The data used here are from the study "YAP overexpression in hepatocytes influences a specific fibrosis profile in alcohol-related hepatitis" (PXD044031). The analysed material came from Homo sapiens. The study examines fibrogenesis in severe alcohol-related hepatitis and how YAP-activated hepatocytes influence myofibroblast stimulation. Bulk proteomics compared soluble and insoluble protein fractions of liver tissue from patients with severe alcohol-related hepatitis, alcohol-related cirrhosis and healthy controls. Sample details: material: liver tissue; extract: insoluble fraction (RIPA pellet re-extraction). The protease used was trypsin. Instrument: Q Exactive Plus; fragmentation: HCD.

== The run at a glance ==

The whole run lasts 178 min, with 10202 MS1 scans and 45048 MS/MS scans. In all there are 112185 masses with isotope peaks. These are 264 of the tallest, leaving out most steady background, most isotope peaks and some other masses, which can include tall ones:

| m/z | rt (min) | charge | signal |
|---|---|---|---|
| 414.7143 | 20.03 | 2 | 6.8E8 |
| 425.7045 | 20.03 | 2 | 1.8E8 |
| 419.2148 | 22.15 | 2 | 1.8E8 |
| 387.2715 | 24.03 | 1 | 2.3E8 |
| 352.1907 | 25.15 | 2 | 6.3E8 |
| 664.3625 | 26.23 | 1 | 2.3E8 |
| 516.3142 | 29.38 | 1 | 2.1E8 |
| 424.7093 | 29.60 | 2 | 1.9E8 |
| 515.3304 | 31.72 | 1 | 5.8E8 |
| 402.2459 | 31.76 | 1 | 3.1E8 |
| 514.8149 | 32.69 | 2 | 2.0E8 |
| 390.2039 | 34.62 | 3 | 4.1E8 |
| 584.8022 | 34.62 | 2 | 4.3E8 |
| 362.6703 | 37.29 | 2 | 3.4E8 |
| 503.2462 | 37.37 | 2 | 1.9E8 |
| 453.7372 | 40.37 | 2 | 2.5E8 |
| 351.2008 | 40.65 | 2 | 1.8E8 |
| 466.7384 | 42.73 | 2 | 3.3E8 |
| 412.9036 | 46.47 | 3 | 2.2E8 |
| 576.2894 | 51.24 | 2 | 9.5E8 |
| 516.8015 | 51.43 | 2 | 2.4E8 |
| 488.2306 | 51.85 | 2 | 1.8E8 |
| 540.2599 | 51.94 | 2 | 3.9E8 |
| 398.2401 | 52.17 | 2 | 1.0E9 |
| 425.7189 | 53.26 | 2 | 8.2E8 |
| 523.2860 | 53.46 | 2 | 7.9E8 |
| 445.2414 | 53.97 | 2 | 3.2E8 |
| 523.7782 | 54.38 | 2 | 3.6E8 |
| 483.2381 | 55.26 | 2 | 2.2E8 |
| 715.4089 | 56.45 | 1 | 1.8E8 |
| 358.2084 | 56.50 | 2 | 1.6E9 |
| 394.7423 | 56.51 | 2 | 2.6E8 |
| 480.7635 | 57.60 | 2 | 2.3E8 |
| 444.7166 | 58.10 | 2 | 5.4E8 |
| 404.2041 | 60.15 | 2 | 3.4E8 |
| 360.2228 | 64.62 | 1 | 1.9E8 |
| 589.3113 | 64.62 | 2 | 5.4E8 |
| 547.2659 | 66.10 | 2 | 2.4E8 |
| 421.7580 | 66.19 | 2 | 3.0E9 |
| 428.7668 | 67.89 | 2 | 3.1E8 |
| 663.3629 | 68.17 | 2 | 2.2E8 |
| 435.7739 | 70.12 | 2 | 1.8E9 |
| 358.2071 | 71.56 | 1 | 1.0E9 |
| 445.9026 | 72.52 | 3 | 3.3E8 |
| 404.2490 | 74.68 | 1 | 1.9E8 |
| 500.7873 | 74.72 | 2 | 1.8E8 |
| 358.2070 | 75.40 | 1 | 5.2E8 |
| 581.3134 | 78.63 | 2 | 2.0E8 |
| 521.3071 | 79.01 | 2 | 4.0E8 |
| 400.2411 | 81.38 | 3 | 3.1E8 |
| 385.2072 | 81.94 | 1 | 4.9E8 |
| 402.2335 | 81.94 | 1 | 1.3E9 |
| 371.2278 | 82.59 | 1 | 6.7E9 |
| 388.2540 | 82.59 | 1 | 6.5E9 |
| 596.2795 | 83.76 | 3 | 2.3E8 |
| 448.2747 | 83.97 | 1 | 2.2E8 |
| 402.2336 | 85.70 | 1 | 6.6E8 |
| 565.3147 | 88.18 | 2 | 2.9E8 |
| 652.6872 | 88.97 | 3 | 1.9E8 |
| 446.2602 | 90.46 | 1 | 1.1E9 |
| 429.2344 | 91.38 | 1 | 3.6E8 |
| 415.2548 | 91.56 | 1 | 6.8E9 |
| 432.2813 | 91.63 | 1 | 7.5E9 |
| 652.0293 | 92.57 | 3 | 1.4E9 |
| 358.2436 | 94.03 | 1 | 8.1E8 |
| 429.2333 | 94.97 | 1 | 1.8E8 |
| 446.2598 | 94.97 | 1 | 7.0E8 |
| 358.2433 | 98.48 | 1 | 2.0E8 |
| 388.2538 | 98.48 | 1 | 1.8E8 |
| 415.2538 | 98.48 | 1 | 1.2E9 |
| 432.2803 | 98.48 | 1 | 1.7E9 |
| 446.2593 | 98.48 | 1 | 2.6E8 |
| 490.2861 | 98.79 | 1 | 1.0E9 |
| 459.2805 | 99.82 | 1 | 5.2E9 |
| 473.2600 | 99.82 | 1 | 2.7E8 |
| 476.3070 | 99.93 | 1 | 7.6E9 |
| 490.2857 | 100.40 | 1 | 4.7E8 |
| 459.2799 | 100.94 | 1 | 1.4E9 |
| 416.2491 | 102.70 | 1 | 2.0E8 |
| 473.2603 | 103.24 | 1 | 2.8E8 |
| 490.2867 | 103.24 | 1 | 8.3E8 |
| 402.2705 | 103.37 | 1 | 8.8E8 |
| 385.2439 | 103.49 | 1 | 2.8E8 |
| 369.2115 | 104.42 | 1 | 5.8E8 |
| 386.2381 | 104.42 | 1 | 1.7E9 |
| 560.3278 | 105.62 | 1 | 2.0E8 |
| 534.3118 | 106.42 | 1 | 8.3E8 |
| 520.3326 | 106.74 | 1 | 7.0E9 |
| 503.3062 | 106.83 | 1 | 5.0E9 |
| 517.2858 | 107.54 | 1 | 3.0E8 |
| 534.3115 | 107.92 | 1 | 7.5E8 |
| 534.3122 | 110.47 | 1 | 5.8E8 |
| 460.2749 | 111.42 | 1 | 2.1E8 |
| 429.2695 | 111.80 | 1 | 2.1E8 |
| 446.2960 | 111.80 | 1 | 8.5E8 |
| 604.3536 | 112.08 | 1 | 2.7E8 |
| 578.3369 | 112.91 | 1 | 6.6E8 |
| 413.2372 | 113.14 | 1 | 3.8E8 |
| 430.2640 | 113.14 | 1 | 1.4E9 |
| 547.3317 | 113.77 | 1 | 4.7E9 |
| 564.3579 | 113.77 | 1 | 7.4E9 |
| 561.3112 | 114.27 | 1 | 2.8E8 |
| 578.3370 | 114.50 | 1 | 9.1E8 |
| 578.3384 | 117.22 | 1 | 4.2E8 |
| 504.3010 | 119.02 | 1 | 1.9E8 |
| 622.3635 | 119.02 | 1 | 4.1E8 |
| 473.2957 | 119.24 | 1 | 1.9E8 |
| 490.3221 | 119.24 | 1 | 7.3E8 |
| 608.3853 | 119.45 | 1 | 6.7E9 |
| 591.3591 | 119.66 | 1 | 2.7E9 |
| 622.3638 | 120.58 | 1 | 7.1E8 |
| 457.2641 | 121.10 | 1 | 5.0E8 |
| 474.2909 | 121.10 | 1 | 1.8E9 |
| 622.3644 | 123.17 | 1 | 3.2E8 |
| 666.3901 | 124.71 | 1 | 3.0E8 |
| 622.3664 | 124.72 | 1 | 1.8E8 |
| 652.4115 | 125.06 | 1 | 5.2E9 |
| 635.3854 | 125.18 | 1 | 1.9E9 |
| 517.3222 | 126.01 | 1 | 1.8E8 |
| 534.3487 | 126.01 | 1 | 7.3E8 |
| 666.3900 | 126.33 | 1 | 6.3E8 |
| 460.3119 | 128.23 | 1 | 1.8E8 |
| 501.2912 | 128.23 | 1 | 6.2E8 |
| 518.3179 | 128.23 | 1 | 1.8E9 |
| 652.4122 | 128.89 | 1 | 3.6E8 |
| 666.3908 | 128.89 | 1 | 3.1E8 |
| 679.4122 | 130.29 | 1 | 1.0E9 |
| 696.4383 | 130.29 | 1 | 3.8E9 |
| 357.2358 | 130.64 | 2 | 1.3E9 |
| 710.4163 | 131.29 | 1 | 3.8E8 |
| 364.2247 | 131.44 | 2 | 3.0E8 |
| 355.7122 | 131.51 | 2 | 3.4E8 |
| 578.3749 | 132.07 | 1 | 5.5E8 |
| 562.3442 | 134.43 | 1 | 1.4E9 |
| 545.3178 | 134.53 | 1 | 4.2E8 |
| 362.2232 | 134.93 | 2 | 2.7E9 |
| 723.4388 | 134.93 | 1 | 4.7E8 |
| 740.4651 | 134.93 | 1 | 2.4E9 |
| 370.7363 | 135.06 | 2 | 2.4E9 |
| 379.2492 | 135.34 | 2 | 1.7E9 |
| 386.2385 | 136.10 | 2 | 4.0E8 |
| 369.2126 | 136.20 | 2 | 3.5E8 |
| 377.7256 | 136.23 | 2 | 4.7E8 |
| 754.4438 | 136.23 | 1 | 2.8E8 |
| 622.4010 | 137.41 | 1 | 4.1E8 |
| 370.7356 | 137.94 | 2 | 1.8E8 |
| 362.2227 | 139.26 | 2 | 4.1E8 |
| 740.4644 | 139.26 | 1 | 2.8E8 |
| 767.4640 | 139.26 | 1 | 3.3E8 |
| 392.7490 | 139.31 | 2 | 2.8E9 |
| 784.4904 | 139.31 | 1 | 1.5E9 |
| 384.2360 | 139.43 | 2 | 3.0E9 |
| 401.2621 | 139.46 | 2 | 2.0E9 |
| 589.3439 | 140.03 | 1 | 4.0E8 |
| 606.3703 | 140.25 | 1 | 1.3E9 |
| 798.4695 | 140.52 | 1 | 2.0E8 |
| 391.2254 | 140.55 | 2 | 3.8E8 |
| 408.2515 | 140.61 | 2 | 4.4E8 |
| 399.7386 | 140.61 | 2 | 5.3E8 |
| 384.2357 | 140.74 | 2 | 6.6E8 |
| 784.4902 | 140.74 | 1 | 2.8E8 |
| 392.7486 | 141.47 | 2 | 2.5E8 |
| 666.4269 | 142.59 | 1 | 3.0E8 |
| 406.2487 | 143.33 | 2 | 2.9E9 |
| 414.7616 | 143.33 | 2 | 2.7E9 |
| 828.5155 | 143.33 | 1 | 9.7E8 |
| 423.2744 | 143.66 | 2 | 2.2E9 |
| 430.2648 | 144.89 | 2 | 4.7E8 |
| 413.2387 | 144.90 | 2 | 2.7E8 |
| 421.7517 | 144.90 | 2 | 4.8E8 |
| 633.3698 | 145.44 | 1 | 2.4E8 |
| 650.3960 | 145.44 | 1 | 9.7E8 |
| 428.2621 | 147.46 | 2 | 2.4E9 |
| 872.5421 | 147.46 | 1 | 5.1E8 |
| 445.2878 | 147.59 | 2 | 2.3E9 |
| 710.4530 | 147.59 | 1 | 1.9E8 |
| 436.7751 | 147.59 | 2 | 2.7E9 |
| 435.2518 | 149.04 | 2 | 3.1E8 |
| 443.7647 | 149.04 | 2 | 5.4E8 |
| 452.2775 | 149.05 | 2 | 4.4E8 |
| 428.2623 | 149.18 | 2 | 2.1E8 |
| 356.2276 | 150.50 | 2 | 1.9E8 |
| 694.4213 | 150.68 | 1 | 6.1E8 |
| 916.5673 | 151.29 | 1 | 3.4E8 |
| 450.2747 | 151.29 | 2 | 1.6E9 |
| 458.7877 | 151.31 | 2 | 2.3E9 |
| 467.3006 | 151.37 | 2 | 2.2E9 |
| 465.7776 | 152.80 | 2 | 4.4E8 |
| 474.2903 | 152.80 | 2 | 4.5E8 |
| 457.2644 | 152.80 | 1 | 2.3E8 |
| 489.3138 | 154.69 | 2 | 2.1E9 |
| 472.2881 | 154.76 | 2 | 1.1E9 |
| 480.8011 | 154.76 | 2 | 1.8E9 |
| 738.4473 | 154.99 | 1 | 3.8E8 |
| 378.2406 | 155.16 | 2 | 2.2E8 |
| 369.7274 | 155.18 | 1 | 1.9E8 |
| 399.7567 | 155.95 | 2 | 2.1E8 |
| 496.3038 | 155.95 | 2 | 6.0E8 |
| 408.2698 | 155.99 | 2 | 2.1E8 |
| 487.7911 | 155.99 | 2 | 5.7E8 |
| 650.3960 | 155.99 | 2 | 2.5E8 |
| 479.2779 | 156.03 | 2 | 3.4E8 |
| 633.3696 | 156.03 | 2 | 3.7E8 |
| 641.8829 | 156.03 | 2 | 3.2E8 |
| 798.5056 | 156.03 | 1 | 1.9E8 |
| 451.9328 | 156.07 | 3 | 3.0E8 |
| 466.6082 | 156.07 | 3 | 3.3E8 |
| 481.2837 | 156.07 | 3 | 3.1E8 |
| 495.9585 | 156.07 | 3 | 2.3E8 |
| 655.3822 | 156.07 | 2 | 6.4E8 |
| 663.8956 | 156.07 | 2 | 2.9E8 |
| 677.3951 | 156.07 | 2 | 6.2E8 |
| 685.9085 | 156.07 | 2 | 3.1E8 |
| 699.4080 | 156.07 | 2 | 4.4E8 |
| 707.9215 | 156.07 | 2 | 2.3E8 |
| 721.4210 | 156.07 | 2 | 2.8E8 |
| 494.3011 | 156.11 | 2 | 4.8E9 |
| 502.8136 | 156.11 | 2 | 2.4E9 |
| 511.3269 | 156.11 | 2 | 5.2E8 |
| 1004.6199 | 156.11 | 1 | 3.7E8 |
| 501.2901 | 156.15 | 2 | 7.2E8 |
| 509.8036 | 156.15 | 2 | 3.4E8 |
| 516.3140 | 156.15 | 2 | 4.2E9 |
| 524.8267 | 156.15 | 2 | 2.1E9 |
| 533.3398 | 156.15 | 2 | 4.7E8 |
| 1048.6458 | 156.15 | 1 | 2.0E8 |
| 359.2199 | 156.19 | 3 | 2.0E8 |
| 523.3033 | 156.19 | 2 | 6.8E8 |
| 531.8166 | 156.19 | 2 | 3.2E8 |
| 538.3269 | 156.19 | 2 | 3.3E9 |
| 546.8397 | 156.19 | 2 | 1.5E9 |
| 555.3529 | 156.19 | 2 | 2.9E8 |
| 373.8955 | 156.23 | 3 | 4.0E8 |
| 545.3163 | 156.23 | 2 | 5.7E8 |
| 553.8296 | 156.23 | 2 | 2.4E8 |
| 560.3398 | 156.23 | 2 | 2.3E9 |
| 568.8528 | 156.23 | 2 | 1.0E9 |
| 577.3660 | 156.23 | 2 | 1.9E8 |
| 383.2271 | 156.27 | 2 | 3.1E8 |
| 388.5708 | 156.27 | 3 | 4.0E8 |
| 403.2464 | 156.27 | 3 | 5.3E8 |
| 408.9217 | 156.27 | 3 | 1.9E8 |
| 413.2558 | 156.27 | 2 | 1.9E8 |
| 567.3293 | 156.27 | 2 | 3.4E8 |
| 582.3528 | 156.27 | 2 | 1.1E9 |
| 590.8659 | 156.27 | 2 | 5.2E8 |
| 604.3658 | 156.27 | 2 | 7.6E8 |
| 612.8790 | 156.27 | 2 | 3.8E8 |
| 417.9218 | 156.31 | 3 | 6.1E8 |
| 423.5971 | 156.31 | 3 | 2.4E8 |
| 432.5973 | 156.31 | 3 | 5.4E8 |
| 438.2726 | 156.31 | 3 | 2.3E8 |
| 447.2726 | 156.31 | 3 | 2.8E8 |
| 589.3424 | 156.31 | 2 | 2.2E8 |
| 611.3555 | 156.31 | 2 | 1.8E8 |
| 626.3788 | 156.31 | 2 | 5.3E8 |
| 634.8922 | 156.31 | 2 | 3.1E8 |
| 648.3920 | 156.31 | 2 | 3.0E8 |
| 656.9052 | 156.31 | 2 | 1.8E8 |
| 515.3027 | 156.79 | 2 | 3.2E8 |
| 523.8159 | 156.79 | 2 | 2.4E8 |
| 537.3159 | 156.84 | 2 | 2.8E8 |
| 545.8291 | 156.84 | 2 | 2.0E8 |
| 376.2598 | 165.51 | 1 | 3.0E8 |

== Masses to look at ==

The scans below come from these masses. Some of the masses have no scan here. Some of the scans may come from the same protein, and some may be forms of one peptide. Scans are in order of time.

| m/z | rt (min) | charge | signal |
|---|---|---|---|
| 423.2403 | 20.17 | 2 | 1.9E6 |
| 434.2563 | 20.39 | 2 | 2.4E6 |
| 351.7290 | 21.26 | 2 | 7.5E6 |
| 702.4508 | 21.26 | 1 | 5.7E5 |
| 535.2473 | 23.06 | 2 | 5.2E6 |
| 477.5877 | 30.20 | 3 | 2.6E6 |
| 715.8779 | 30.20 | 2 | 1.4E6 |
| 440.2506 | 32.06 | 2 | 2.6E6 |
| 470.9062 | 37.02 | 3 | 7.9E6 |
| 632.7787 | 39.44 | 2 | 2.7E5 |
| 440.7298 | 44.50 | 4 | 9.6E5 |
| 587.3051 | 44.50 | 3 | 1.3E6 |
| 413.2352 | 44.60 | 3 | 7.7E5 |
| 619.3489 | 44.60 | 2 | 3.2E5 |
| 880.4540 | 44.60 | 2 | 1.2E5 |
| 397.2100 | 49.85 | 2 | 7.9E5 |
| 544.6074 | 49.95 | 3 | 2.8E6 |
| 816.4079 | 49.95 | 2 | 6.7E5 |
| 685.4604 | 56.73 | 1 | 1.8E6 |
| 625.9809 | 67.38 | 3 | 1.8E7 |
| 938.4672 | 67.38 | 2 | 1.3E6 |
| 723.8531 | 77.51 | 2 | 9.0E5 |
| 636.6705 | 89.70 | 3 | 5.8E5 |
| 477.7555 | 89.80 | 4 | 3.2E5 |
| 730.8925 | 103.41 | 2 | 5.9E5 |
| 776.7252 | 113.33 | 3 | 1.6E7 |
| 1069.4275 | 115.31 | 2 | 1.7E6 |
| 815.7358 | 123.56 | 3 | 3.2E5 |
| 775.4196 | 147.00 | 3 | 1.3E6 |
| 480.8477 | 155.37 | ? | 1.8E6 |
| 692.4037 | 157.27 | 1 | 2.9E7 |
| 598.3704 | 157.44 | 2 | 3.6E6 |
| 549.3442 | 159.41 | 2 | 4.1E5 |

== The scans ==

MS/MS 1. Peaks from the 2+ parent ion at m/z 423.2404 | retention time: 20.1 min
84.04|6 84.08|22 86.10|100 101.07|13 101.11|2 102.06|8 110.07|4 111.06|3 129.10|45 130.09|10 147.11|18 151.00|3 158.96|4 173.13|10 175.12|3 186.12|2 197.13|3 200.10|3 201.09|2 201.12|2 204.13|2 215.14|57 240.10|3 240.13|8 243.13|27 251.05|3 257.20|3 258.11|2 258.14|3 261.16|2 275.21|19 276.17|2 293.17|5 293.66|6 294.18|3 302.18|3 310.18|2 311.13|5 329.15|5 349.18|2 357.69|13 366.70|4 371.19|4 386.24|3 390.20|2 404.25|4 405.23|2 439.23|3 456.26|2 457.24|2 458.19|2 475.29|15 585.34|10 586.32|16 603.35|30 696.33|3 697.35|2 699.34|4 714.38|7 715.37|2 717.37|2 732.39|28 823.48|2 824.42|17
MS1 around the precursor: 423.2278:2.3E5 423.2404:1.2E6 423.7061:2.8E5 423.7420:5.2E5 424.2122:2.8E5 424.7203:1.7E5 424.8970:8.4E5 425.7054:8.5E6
Assignment: LEQAEKK
Confidence: 0.99
From: Tropomyosin beta chain (TPM2, P07951)
Ion assignments:
147.11: y1
275.21: y2
404.25: y3
475.29: y4
603.35: y5
302.18: y5++
732.39: y6
366.70: y6++
243.13: b2
371.19: b3
129.10: y1-H2O
130.09: y1-NH3
257.20: y2-H2O
386.24: y3-H2O
585.34: y5-H2O
586.32: y5-NH3
293.17: y5-H2O++
293.66: y5-NH3++
714.38: y6-H2O
357.69: y6-H2O++
215.14: a2
200.10: internal QA
201.09: internal AE
240.10: internal EQ-H2O
240.13: internal EK-H2O
258.11: internal EQ
258.14: internal EK
311.13: internal EQA-H2O
329.15: internal EQA
457.24: internal QAEK
458.19: internal EQAE
84.04: immonium E-H2O
84.08: immonium K-NH3
86.10: immonium L/I
101.07: immonium Q
101.11: immonium K
102.06: immonium E

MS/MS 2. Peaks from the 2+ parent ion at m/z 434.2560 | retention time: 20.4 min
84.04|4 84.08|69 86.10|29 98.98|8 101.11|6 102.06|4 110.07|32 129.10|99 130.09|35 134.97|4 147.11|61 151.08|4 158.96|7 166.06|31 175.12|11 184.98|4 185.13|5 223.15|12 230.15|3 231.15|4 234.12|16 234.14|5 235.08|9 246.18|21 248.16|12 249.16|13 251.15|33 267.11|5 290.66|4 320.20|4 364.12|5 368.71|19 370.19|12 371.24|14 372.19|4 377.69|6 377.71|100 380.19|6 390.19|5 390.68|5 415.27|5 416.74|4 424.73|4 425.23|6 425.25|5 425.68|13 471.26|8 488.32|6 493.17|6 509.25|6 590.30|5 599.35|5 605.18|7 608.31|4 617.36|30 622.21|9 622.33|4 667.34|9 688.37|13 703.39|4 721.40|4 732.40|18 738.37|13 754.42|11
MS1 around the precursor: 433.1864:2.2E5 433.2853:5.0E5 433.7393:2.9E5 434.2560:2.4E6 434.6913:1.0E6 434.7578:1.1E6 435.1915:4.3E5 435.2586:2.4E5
Assignment: IHENKVK
Confidence: 0.99
From: Asporin (ASPN, Q9BXN1)
Ion assignments:
147.11: y1
246.18: y2
488.32: y4
617.36: y5
754.42: y6
377.71: y6++
251.15: b2
380.19: b3
622.33: b5
721.40: b6
129.10: y1-H2O
130.09: y1-NH3
599.35: y5-H2O
368.71: y6-H2O++
703.39: b6-H2O
223.15: a2
425.25: precursor-H2O++
267.11: internal HE
372.19: internal ENK
471.26: internal ENKV
509.25: internal HENK
84.04: immonium E-H2O
84.08: immonium K-NH3
86.10: immonium L/I
101.11: immonium K
102.06: immonium E
110.07: immonium H

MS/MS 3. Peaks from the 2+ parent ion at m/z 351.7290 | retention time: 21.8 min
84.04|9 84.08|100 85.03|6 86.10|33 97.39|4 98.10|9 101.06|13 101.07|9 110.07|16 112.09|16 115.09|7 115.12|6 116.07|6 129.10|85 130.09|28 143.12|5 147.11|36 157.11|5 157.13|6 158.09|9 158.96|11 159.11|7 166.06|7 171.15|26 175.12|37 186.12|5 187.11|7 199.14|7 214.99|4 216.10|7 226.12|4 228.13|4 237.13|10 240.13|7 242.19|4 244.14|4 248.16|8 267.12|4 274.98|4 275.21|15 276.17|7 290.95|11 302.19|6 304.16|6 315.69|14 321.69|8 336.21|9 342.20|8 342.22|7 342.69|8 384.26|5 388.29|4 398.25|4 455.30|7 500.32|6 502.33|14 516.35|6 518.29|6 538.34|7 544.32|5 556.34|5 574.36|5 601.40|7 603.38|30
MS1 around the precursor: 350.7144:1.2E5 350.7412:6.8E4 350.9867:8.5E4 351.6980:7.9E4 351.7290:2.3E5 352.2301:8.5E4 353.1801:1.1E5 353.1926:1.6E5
Assignment: SVAGLKK
Confidence: 0.85
Runners-up: VSAGLKK (confidence 0.10)
The peaks leave doubt about the order of one residue pair.
From: Endophilin-A2 (SH3GL1, Q99961) (or a close relative)
Ion assignments (best match):
147.11: y1
275.21: y2
388.29: y3
516.35: y5
187.11: b2
556.34: b6
129.10: y1-H2O
130.09: y1-NH3
240.13: b3-H2O
538.34: b6-H2O
159.11: a2
84.08: immonium K-NH3
86.10: immonium L/I

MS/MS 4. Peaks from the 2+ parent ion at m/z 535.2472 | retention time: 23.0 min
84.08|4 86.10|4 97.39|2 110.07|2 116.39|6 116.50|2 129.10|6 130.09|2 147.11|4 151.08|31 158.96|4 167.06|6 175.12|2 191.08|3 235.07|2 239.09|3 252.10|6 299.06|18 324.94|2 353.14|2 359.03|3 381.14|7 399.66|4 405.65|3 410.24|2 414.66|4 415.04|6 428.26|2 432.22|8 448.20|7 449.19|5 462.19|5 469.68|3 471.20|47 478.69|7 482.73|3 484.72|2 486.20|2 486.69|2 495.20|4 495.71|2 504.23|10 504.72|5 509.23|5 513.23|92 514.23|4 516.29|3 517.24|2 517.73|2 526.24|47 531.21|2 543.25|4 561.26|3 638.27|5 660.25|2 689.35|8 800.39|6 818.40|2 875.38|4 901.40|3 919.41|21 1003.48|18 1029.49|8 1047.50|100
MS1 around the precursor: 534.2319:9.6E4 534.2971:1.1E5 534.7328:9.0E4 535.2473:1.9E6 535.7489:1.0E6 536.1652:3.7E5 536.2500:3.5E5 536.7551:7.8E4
Assignment: LHEEEQER
Confidence: 0.65
From: Centrosomal protein of 57 kDa (CEP57, Q86XR8), if the peptide is right
Ion assignments:
175.12: y1
432.22: y3
561.26: y4
509.23: b4
638.27: b5
448.20: b7++
543.25: y4-H2O
526.24: precursor-H2O++
86.10: immonium L/I
110.07: immonium H

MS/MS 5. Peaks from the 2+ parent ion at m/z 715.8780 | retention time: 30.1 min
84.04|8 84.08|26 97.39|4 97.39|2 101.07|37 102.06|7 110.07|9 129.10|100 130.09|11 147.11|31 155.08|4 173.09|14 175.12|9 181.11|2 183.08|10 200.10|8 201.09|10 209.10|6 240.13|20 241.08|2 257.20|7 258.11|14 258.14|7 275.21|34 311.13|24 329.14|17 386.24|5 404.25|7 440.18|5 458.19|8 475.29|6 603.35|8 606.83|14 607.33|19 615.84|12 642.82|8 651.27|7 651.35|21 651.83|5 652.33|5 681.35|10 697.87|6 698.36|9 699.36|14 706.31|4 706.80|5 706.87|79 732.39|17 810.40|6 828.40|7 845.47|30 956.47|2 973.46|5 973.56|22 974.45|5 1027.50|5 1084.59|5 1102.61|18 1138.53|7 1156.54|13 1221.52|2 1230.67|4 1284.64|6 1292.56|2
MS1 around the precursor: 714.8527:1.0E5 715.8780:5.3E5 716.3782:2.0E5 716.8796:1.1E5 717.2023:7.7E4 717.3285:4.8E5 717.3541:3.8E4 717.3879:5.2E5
Relative to scan 1, this peptide measures about 585.28 Da heavier. The peaks in common include scan 1's y1, y2, y3, y4, y5 and y6. Shifted by that mass: scan 1's b2 to 828.40 (b7 here), b3 to 956.47 (b8 here).
Assignment: EAQEKLEQAEKK
Confidence: 0.99
From: Tropomyosin beta chain (TPM2, P07951)
Ion assignments:
147.11: y1
275.21: y2
404.25: y3
475.29: y4
603.35: y5
732.39: y6
845.47: y7
973.56: y8
1102.61: y9
1230.67: y10
615.84: y10++
651.35: y11++
201.09: b2
329.14: b3
458.19: b4
699.36: b6
828.40: b7
956.47: b8
1027.50: b9
1156.54: b10
1284.64: b11
642.82: b11++
129.10: y1-H2O
130.09: y1-NH3
257.20: y2-H2O
386.24: y3-H2O
1084.59: y9-H2O
606.83: y10-H2O++
607.33: y10-NH3++
183.08: b2-H2O
311.13: b3-H2O
440.18: b4-H2O
681.35: b6-H2O
810.40: b7-H2O
1138.53: b10-H2O
102.06: a1
173.09: a2
706.87: precursor-H2O++
200.10: internal AQ
240.13: internal EK-H2O
258.11: internal QE
258.14: internal EK
84.04: immonium E-H2O
84.08: immonium K-NH3
101.07: immonium Q

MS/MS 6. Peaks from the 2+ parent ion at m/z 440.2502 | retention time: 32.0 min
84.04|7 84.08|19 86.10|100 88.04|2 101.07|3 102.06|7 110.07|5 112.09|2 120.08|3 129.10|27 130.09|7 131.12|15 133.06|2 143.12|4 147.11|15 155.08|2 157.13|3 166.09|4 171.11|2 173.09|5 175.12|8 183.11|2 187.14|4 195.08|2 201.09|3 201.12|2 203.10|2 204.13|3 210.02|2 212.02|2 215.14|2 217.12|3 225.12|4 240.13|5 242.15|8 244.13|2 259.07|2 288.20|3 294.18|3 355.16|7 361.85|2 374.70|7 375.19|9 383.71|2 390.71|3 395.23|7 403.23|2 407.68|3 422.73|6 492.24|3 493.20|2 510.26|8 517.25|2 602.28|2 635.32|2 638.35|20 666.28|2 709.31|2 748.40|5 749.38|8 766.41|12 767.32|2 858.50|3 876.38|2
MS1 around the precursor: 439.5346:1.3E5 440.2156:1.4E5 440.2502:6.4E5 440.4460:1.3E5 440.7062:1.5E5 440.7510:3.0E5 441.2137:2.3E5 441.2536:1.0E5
Assignment: IQKDTFK
Confidence: 0.99
From: Asporin (ASPN, Q9BXN1)
Ion assignments:
147.11: y1
294.18: y2
395.23: y3
510.26: y4
638.35: y5
766.41: y6
383.71: y6++
242.15: b2
129.10: y1-H2O
130.09: y1-NH3
492.24: y4-H2O
748.40: y6-H2O
749.38: y6-NH3
374.70: y6-H2O++
375.19: y6-NH3++
225.12: b2-NH3
244.13: internal KD
84.04: immonium Q-NH3
84.08: immonium K-NH3
86.10: immonium L/I
88.04: immonium D
101.07: immonium Q
120.08: immonium F

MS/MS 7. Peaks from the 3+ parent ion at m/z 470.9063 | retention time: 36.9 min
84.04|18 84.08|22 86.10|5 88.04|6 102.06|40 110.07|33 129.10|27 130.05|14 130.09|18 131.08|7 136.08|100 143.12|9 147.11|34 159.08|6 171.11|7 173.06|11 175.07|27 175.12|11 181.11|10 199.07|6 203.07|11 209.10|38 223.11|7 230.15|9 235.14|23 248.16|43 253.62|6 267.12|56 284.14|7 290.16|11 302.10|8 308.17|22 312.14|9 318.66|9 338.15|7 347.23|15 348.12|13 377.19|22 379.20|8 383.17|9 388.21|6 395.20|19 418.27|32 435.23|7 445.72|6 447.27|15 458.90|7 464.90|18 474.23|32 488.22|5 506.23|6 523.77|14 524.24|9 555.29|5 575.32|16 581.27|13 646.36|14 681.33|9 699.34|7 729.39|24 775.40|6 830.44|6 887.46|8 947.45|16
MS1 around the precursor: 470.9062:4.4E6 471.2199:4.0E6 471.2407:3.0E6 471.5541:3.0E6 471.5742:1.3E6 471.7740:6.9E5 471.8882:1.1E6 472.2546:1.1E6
Assignment: NSSSRSGITGTTNK selected as M+1
Confidence: 0.50
From: Centrosomal protein of 57 kDa (CEP57, Q86XR8), if the peptide is right
Ion assignments:
147.11: y1
131.08: y2++
445.72: b9++
947.45: b10
474.23: b10++
129.10: y1-H2O
130.09: y1-NH3
84.08: immonium K-NH3
86.10: immonium L/I

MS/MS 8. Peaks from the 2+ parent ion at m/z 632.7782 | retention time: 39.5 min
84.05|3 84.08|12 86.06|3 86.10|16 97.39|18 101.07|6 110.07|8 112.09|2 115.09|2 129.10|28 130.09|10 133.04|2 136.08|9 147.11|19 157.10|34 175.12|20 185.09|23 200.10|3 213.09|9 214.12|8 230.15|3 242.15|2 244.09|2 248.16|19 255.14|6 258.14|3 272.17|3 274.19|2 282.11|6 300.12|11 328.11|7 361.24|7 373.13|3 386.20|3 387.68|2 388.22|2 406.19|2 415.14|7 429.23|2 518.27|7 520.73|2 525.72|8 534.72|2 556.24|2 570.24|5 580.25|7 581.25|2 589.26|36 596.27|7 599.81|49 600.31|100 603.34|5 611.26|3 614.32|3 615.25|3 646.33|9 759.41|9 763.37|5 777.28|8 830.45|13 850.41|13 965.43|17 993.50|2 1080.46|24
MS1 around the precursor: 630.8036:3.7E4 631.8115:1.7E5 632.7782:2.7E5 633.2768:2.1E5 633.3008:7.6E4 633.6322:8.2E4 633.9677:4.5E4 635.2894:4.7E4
Assignment: SPDDSC(cam)NQLTK
Confidence: 0.99
From: Glycogen [starch] synthase, liver (GYS2, P54840)
Ion assignments:
147.11: y1
248.16: y2
361.24: y3
603.34: y5
763.37: y6
850.41: y7
965.43: y8
1080.46: y9
589.26: y10++
185.09: b2
300.12: b3
415.14: b4
129.10: y1-H2O
130.09: y1-NH3
230.15: y2-H2O
580.25: y10-H2O++
282.11: b3-H2O
157.10: a2
328.11: internal PDD
84.05: immonium Q-NH3
84.08: immonium K-NH3
86.10: immonium L/I
101.07: immonium Q
133.04: immonium C(cam)

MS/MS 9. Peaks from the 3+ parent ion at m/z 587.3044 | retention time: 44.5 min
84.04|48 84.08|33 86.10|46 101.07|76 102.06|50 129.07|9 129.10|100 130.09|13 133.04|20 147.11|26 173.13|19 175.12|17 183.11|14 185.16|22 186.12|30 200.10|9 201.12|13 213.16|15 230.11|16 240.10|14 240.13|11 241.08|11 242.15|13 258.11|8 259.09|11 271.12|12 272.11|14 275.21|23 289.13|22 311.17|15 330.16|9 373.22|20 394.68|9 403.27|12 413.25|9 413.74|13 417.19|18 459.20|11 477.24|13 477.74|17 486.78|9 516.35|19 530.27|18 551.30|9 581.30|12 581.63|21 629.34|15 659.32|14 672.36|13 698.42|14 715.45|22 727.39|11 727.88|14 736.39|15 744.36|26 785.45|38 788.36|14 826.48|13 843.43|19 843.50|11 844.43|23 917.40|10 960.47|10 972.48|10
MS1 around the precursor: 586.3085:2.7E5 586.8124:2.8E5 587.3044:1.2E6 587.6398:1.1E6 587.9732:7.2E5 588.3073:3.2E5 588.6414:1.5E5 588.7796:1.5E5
Assignment: C(cam)KQLEEEQQALQKK
Confidence: 0.99
From: Tropomyosin beta chain (TPM2, P07951)
Ion assignments:
147.11: y1
275.21: y2
403.27: y3
516.35: y4
715.45: y6
843.50: y7
486.78: y8++
551.30: y9++
672.36: y11++
736.39: y12++
289.13: b2
417.19: b3
530.27: b4
659.32: b5
330.16: b5++
788.36: b6
394.68: b6++
917.40: b7
459.20: b7++
129.10: y1-H2O
130.09: y1-NH3
698.42: y6-NH3
826.48: y7-NH3
413.74: y7-NH3++
727.39: y12-H2O++
727.88: y12-NH3++
271.12: b2-H2O
272.11: b2-NH3
133.04: a1
581.30: precursor-H2O+++
581.63: precursor-NH3+++
84.04: immonium E-H2O
84.08: immonium K-NH3
86.10: immonium L/I
101.07: immonium Q
102.06: immonium E

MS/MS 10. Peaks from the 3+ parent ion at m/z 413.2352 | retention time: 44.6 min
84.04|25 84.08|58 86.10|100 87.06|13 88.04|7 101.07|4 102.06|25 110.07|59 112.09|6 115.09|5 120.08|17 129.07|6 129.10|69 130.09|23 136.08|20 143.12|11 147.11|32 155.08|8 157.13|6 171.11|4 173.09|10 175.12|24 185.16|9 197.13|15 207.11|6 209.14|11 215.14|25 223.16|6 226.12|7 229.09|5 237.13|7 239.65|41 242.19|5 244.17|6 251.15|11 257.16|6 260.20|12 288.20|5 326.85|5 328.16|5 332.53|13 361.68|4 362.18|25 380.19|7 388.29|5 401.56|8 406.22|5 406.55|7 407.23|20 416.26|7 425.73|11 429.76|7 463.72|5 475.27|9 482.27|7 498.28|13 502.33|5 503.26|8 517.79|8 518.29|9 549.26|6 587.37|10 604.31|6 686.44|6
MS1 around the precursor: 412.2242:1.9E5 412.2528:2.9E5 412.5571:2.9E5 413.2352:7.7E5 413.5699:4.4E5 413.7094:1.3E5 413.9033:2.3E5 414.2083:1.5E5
Assignment: EIHLENNKLK
Confidence: 0.99
From: Asporin (ASPN, Q9BXN1)
Ion assignments:
147.11: y1
260.20: y2
388.29: y3
502.33: y4
429.76: y7++
498.28: y8++
332.53: y8+++
380.19: b3
129.10: y1-H2O
130.09: y1-NH3
242.19: y2-H2O
362.18: b3-H2O
475.27: b4-H2O
604.31: b5-H2O
102.06: a1
215.14: a2
407.23: precursor-H2O+++
223.16: internal IH-CO
229.09: internal NN
251.15: internal IH
84.04: immonium E-H2O
84.08: immonium K-NH3
86.10: immonium L/I
87.06: immonium N
110.07: immonium H

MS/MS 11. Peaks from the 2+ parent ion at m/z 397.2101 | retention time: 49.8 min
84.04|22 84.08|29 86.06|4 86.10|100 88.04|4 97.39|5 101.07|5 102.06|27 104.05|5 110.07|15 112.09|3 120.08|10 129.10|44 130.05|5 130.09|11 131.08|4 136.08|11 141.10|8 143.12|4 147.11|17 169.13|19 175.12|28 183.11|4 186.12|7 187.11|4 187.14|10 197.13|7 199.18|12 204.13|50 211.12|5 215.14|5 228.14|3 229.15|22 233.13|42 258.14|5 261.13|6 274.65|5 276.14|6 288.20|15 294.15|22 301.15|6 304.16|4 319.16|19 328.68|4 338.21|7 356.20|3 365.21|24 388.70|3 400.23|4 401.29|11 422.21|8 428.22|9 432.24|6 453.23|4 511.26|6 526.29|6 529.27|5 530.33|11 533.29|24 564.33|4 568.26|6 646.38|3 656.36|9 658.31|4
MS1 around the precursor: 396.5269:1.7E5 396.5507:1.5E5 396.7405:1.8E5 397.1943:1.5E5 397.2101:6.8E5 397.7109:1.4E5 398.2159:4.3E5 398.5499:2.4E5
Assignment: M(ox)ITIDGK
Confidence: 0.99
From: Ras-related protein Rab-2A (RAB2A, P61019)
Ion assignments:
147.11: y1
204.13: y2
319.16: y3
432.24: y4
533.29: y5
646.38: y6
261.13: b2
129.10: y1-H2O
130.09: y1-NH3
186.12: y2-H2O
187.11: y2-NH3
301.15: y3-H2O
258.14: y5-H2O++
197.13: b2-CH4SO
526.29: b5-CH4SO
233.13: a2
365.21: precursor-CH4SO++
388.70: precursor-NH3++
84.08: immonium K-NH3
86.10: immonium L/I
88.04: immonium D
104.05: immonium M

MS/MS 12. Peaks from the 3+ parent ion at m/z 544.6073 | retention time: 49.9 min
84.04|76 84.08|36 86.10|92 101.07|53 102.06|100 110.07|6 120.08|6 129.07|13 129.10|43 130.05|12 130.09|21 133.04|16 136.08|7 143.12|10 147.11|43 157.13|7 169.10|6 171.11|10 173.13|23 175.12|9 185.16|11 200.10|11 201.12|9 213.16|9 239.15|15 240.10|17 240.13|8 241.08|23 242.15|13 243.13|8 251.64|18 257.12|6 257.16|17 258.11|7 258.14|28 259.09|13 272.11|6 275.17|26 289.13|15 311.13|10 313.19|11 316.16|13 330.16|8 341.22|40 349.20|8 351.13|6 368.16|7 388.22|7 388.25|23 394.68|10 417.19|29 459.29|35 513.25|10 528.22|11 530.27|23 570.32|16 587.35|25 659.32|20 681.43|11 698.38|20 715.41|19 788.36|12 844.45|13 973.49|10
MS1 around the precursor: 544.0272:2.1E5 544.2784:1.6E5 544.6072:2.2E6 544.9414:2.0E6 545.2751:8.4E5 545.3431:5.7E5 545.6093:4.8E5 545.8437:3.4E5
Against scan 9, the neutral mass is about 128.09 Da lighter. Recurring here: that scan's b2, b3, b4, b5, b5++, b6, b6++ and y1. Shifted by that mass: scan 9's y3 to 275.17 (y2 here), y4 to 388.25 (y3 here), y6 to 587.35 (y5 here), y7 to 715.41 (y6 here).
Assignment: C(cam)KQLEEEQQALQK
Confidence: 0.99
From: Tropomyosin beta chain (TPM2, P07951)
Ion assignments:
147.11: y1
275.17: y2
388.25: y3
459.29: y4
587.35: y5
715.41: y6
844.45: y7
973.49: y8
289.13: b2
417.19: b3
530.27: b4
659.32: b5
330.16: b5++
788.36: b6
394.68: b6++
129.10: y1-H2O
130.09: y1-NH3
257.16: y2-H2O
258.14: y2-NH3
570.32: y5-NH3
698.38: y6-NH3
272.11: b2-NH3
513.25: b4-NH3
133.04: a1
200.10: internal QA
240.10: internal EQ-H2O
241.08: internal EE-H2O
242.15: internal QL
243.13: internal LE
257.12: internal QQ
258.11: internal EQ
259.09: internal EE
313.19: internal QAL
84.04: immonium E-H2O
84.08: immonium K-NH3
86.10: immonium L/I
101.07: immonium Q
102.06: immonium E

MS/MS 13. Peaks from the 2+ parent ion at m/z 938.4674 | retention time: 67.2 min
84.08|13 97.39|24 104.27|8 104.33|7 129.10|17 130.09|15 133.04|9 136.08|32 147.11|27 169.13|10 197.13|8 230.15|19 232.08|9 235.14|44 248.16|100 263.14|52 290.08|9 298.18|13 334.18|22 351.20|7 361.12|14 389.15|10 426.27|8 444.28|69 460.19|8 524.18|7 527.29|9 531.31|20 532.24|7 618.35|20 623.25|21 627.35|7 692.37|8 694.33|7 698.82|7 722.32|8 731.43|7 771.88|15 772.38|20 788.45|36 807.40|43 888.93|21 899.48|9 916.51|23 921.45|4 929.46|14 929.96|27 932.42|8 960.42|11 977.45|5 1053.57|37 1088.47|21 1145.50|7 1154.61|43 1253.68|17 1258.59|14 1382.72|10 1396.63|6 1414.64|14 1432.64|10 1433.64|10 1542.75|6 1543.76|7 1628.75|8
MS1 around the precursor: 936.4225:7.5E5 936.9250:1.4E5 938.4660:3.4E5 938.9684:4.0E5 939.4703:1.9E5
Assignment: VYAC(cam)EVTHQGLSSPVTK
Confidence: 0.99
From: Immunoglobulin kappa constant (IGKC, P01834) (or a close relative)
Ion assignments:
147.11: y1
248.16: y2
444.28: y4
531.31: y5
618.35: y6
731.43: y7
788.45: y8
916.51: y9
1053.57: y10
527.29: y10++
1154.61: y11
1253.68: y12
627.35: y12++
1382.72: y13
1542.75: y14
771.88: y14++
807.40: y15++
888.93: y16++
263.14: b2
334.18: b3
623.25: b5
722.32: b6
960.42: b8
1088.47: b9
1145.50: b10
1258.59: b11
1432.64: b13
129.10: y1-H2O
130.09: y1-NH3
230.15: y2-H2O
426.27: y4-H2O
899.48: y9-NH3
1414.64: b13-H2O
235.14: a2
932.42: a8
929.46: precursor-H2O++
929.96: precursor-NH3++
169.13: internal PV-CO
197.13: internal PV
232.08: internal AC(cam)
290.08: internal C(cam)E
298.18: internal PVT
361.12: internal AC(cam)E
389.15: internal C(cam)EV
460.19: internal AC(cam)EV
524.18: internal YAC(cam)E
84.08: immonium K-NH3
133.04: immonium C(cam)
136.08: immonium Y
772.38: y14++ isotope
1433.64: b13 isotope
1543.76: y14 isotope

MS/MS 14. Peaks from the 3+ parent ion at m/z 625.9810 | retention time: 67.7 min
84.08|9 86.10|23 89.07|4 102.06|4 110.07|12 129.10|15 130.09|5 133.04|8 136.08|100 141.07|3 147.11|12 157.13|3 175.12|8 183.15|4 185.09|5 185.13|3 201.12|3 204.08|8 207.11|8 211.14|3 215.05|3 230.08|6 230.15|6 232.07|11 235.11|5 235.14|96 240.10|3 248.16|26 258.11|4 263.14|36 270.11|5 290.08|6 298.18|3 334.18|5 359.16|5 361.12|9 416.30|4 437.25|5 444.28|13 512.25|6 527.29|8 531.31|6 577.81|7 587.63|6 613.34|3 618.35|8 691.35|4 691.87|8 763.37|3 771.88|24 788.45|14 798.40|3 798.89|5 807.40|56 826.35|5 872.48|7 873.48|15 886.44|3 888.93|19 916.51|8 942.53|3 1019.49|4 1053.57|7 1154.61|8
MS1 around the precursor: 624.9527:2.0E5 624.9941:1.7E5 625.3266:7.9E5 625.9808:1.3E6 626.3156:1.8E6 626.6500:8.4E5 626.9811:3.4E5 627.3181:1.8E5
Same neutral mass as scan 13, at another charge and at about the same time. Recurring here: scan 13's y8, y9, y10, y10++, y11, y14++, y15++ and y16++.
Assignment: VYAC(cam)EVTHQGLSSPVTK
Confidence: 0.99
From: Immunoglobulin kappa constant (IGKC, P01834) (or a close relative)
Ion assignments:
147.11: y1
248.16: y2
444.28: y4
531.31: y5
618.35: y6
788.45: y8
916.51: y9
1053.57: y10
527.29: y10++
1154.61: y11
577.81: y11++
691.87: y13++
771.88: y14++
807.40: y15++
888.93: y16++
263.14: b2
334.18: b3
129.10: y1-H2O
130.09: y1-NH3
230.15: y2-H2O
763.37: y14-NH3++
798.40: y15-H2O++
798.89: y15-NH3++
235.14: a2
185.09: internal SP
201.12: internal VT
204.08: internal AC(cam)-CO
207.11: internal YA-CO
232.07: internal AC(cam)
235.11: internal YA
290.08: internal C(cam)E
298.18: internal PVT
361.12: internal AC(cam)E
84.08: immonium K-NH3
86.10: immonium L/I
102.06: immonium E
110.07: immonium H
133.04: immonium C(cam)
136.08: immonium Y

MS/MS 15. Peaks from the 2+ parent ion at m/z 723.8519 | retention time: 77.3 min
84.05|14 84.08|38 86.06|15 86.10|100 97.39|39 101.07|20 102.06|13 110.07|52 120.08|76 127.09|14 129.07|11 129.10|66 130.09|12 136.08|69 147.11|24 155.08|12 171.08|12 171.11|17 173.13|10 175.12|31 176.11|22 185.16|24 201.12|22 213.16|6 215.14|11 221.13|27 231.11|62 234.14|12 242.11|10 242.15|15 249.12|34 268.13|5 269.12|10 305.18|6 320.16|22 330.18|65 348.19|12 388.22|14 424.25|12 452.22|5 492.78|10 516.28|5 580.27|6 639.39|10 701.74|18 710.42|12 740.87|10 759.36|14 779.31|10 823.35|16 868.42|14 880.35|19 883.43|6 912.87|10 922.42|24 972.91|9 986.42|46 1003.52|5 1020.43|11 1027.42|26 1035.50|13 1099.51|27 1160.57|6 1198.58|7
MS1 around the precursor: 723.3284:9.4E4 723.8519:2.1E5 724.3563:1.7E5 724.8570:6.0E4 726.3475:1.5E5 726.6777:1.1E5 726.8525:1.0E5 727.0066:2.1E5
Assignment: FTVIYNEQM(ox)ASK
Confidence: 0.99
From: Thiol S-methyltransferase TMT1A (TMT1A, Q9H8H3)
Ion assignments:
147.11: y1
234.14: y2
305.18: y3
452.22: y4
580.27: y5
823.35: y7
986.42: y8
1099.51: y9
1198.58: y10
249.12: b2
348.19: b3
129.10: y1-H2O
130.09: y1-NH3
388.22: y4-CH4SO
516.28: y5-CH4SO
759.36: y7-CH4SO
922.42: y8-CH4SO
231.11: b2-H2O
330.18: b3-H2O
221.13: a2
173.13: internal TV-CO
185.16: internal VI-CO
201.12: internal TV
213.16: internal VI
84.05: immonium E-H2O
84.08: immonium K-NH3
86.10: immonium L/I
101.07: immonium Q
102.06: immonium E
120.08: immonium F
136.08: immonium Y

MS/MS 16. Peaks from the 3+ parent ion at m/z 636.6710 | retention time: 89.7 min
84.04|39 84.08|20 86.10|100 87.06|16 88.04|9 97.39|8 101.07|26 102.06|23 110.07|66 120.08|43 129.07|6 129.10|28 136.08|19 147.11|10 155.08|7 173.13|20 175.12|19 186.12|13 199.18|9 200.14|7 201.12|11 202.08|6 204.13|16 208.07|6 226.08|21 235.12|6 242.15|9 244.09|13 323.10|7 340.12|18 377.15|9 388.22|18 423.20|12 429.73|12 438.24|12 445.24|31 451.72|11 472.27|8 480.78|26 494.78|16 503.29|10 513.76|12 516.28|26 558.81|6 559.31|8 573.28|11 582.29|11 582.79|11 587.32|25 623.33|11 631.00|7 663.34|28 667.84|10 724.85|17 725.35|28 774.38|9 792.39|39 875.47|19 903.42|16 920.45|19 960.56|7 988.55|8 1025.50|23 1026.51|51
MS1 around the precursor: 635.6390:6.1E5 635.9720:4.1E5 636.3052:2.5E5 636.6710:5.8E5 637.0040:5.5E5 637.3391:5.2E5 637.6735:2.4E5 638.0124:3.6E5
Assignment: KRELFSNLQEFAGPSGK
Confidence: 0.99
From: Thiol S-methyltransferase TMT1A (TMT1A, Q9H8H3)
Ion assignments:
147.11: y1
204.13: y2
388.22: y4
445.24: y5
516.28: y6
663.34: y7
792.39: y8
920.45: y9
875.47: b7
438.24: b7++
988.55: b8
494.78: b8++
558.81: b9++
623.33: b10++
129.10: y1-H2O
186.12: y2-H2O
774.38: y8-H2O
903.42: y9-NH3
451.72: y9-H2O++
429.73: b7-NH3++
960.56: a8
631.00: precursor-NH3+++
84.04: immonium E-H2O
84.08: immonium K-NH3
86.10: immonium L/I
87.06: immonium N
101.07: immonium Q
102.06: immonium E
120.08: immonium F
559.31: b9++ isotope

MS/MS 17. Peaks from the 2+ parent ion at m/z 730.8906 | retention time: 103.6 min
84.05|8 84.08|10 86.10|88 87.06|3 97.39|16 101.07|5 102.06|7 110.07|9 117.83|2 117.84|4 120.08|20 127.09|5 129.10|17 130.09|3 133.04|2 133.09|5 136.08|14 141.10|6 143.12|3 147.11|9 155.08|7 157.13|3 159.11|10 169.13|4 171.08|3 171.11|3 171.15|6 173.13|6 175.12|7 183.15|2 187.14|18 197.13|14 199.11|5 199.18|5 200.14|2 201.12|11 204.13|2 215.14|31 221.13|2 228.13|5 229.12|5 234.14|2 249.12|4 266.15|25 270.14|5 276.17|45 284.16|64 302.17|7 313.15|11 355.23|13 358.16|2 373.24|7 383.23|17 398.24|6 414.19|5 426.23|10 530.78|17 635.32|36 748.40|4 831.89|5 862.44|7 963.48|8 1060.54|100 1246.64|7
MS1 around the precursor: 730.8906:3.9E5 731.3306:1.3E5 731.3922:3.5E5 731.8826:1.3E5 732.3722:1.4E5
Assignment: LTSVPTNIPFDTR
Confidence: 0.99
From: Asporin (ASPN, Q9BXN1)
Ion assignments:
175.12: y1
276.17: y2
635.32: y5
748.40: y6
862.44: y7
963.48: y8
1060.54: y9
530.78: y9++
1246.64: y11
215.14: b2
302.17: b3
197.13: b2-H2O
284.16: b3-H2O
383.23: b4-H2O
187.14: a2
171.11: internal PT-CO
199.11: internal PT
200.14: internal NI-CO
228.13: internal NI
313.15: internal PTN
426.23: internal PTNI
86.10: immonium L/I
87.06: immonium N
120.08: immonium F

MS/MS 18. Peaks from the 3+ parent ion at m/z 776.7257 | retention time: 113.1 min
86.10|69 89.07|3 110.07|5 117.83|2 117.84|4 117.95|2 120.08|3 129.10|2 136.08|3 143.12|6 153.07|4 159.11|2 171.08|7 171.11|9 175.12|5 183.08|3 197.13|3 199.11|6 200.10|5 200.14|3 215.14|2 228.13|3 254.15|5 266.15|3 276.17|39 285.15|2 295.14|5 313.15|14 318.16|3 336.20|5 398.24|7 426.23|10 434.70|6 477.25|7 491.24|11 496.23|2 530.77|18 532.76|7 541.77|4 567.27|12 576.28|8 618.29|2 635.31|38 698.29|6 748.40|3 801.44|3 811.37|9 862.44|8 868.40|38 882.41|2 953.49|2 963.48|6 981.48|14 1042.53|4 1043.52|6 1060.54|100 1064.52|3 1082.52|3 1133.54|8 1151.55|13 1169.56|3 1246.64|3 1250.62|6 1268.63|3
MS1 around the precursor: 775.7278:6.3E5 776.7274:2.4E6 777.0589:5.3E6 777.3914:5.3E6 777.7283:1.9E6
Relative to scan 17, the neutral mass is about 867.39 Da heavier. Shared peaks include scan 17's y2, y5, y6, y7, y8, y9, y9++ and y11. Moved by the same mass: that scan's b2 to 1082.52 (b10 here), b3 to 1169.56 (b11 here).
Assignment: VVHC(cam)SDLGLTSVPTNIPFDTR
Confidence: 0.99
From: Asporin (ASPN, Q9BXN1)
Ion assignments:
175.12: y1
276.17: y2
635.31: y5
318.16: y5++
748.40: y6
862.44: y7
963.48: y8
1060.54: y9
530.77: y9++
1246.64: y11
336.20: b3
496.23: b4
698.29: b6
811.37: b7
868.40: b8
434.70: b8++
981.48: b9
491.24: b9++
1082.52: b10
541.77: b10++
1169.56: b11
1268.63: b12
618.29: y5-NH3
1042.53: y9-H2O
1064.52: b10-H2O
532.76: b10-H2O++
1151.55: b11-H2O
576.28: b11-H2O++
1250.62: b12-H2O
953.49: a9
143.12: internal LG-CO
171.11: internal LG
197.13: internal VP
199.11: internal PT
200.14: internal NI-CO
215.14: internal LT
228.13: internal NI
295.14: internal PTN-H2O
313.15: internal PTN
426.23: internal PTNI
86.10: immonium L/I
110.07: immonium H
120.08: immonium F
1043.52: y9-H2O isotope

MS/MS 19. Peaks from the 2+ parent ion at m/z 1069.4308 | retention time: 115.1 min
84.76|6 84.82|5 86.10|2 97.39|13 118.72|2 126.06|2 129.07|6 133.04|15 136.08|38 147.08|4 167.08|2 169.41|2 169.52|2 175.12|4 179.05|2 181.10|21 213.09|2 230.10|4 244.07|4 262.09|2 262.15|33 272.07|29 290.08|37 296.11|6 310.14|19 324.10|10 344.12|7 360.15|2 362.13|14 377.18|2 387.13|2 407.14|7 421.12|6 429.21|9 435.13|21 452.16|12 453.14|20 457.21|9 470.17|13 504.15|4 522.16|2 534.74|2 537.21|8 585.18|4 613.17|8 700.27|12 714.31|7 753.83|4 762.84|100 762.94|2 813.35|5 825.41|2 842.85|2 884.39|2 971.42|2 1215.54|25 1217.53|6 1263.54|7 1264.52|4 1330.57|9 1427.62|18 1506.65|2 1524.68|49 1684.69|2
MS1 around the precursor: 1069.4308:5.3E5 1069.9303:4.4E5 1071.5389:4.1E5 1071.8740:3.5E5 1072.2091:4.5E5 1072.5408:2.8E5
Assignment: no reliable match
A peptide near this m/z would explain some peaks: EC(cam)YC(cam)PPDFPSALYC(cam)DSR, charge 2, m/z 1068.93; its peaks: y1 175.12, y2 262.15, b2 290.08, y3 377.18, b3 453.14, y4 537.21, b4 613.17, y5 700.27, y6 813.35, y10 1215.54, y11 1330.57, y12 1427.62, y13 1524.68

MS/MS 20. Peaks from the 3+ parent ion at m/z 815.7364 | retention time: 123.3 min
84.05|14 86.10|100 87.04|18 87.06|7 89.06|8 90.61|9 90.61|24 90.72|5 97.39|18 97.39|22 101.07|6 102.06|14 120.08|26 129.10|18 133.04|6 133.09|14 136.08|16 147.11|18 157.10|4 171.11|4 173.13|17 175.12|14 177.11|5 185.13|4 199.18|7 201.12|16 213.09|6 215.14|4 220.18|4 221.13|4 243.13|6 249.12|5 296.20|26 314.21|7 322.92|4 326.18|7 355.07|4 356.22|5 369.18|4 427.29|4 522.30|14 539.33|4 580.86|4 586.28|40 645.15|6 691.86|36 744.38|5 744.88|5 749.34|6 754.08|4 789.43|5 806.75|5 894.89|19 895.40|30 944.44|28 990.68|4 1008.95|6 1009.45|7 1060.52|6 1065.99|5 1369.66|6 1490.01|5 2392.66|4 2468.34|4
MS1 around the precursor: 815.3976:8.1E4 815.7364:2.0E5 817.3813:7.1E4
Assignment: LSLLEVGC(cam)GTGANFKFYPPGC(cam)R selected as M+2
Confidence: 0.90
From: Thiol S-methyltransferase TMT1A (TMT1A, Q9H8H3)
Ion assignments:
175.12: y1
586.28: y5
749.34: y6
894.89: y16++
944.44: y17++
1008.95: y18++
201.12: b2
314.21: b3
427.29: b4
296.20: b3-H2O
173.13: a2
129.10: internal VG-CO
157.10: internal VG
215.14: internal LE-CO
243.13: internal LE
356.22: internal LLE
84.05: immonium E-H2O
86.10: immonium L/I
87.06: immonium N
102.06: immonium E
120.08: immonium F
133.04: immonium C(cam)
136.08: immonium Y
895.40: y16++ isotope
1009.45: y18++ isotope

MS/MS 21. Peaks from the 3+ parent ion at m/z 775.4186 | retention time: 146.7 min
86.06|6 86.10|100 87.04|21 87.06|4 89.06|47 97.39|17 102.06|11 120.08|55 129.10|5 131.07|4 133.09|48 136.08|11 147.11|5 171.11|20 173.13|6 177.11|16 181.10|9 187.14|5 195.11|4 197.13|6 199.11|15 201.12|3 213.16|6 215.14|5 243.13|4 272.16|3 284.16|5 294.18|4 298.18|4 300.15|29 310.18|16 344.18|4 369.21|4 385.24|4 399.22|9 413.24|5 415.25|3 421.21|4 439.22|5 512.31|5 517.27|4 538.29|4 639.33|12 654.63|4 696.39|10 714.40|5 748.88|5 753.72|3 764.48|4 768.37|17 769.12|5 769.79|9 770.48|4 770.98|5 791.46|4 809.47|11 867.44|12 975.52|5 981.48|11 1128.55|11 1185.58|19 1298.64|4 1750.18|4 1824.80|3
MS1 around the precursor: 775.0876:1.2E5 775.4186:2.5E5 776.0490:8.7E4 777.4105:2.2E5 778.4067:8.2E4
Assignment: none found

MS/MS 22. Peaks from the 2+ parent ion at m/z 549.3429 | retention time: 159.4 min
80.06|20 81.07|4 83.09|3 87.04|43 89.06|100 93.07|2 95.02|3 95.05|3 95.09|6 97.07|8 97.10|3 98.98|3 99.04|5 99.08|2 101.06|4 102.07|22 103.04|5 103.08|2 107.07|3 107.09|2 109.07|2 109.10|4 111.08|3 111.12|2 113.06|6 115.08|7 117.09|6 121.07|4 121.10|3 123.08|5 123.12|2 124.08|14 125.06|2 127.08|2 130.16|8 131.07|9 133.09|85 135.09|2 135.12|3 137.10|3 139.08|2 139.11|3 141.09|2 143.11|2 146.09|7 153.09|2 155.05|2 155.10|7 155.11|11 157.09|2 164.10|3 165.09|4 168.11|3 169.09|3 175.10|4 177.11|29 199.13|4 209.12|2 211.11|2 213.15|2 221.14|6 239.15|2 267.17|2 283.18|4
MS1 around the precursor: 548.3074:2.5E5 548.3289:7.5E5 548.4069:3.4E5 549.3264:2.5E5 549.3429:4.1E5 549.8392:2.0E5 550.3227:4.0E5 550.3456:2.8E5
Assignment: no confident match

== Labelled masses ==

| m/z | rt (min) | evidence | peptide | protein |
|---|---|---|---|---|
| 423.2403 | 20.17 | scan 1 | LEQAEKK | TPM2 |
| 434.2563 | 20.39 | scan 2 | IHENKVK | ASPN |
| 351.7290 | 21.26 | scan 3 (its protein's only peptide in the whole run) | SVAGLKK | SH3GL1 (or a close relative) (rests on one peptide) |
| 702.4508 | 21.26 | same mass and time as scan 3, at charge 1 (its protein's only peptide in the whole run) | SVAGLKK | SH3GL1 (or a close relative) (rests on one peptide) |
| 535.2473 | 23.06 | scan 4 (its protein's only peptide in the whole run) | LHEEEQER (uncertain) | CEP57, if the peptide is right (rests on one peptide) |
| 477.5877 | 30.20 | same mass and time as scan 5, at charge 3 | EAQEKLEQAEKK | TPM2 |
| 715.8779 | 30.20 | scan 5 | EAQEKLEQAEKK | TPM2 |
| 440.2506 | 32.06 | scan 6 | IQKDTFK | ASPN |
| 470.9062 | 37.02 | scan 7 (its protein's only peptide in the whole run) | NSSSRSGITGTTNK selected as M+1 (uncertain) | CEP57, if the peptide is right (rests on one peptide) |
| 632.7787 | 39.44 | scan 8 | SPDDSC(cam)NQLTK | GYS2 |
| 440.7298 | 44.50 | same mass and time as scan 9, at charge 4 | C(cam)KQLEEEQQALQKK | TPM2 |
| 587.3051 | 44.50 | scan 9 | C(cam)KQLEEEQQALQKK | TPM2 |
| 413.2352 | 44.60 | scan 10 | EIHLENNKLK | ASPN |
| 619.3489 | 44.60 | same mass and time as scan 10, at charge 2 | EIHLENNKLK | ASPN |
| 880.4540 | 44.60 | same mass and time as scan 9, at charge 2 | C(cam)KQLEEEQQALQKK | TPM2 |
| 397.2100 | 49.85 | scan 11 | M(ox)ITIDGK | RAB2A |
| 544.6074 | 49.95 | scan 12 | C(cam)KQLEEEQQALQK | TPM2 |
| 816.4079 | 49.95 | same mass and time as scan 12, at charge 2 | C(cam)KQLEEEQQALQK | TPM2 |
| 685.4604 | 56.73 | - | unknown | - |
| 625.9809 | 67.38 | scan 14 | VYAC(cam)EVTHQGLSSPVTK | IGKC (or a close relative) |
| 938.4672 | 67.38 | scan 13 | VYAC(cam)EVTHQGLSSPVTK | IGKC (or a close relative) |
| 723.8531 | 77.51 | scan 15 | FTVIYNEQM(ox)ASK | TMT1A |
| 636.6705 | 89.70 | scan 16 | KRELFSNLQEFAGPSGK | TMT1A |
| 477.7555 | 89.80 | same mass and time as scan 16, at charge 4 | KRELFSNLQEFAGPSGK | TMT1A |
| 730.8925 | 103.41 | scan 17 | LTSVPTNIPFDTR | ASPN |
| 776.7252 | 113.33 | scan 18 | VVHC(cam)SDLGLTSVPTNIPFDTR | ASPN |
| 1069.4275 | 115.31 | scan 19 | unknown | - |
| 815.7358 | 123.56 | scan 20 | LSLLEVGC(cam)GTGANFKFYPPGC(cam)R selected as M+2 | TMT1A |
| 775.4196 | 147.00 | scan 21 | unknown | - |
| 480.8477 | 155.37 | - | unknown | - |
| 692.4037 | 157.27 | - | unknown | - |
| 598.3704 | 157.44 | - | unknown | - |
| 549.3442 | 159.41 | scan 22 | unknown | - |

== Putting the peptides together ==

- Scans 1, 5, 9 and 12: 4 peptides of Tropomyosin beta chain (TPM2, P07951). These scans cover residues 36-49 and 66-77 of its 284 residues.
- Scans 2, 6, 10, 17 and 18: 5 peptides of Asporin (ASPN, Q9BXN1). These scans cover residues 85-105, 178-184, 186-192 and 293-302 of its 380 residues.
- Scans 15, 16 and 20: 3 peptides of Thiol S-methyltransferase TMT1A (TMT1A, Q9H8H3). These scans cover residues 43-93 of its 244 residues.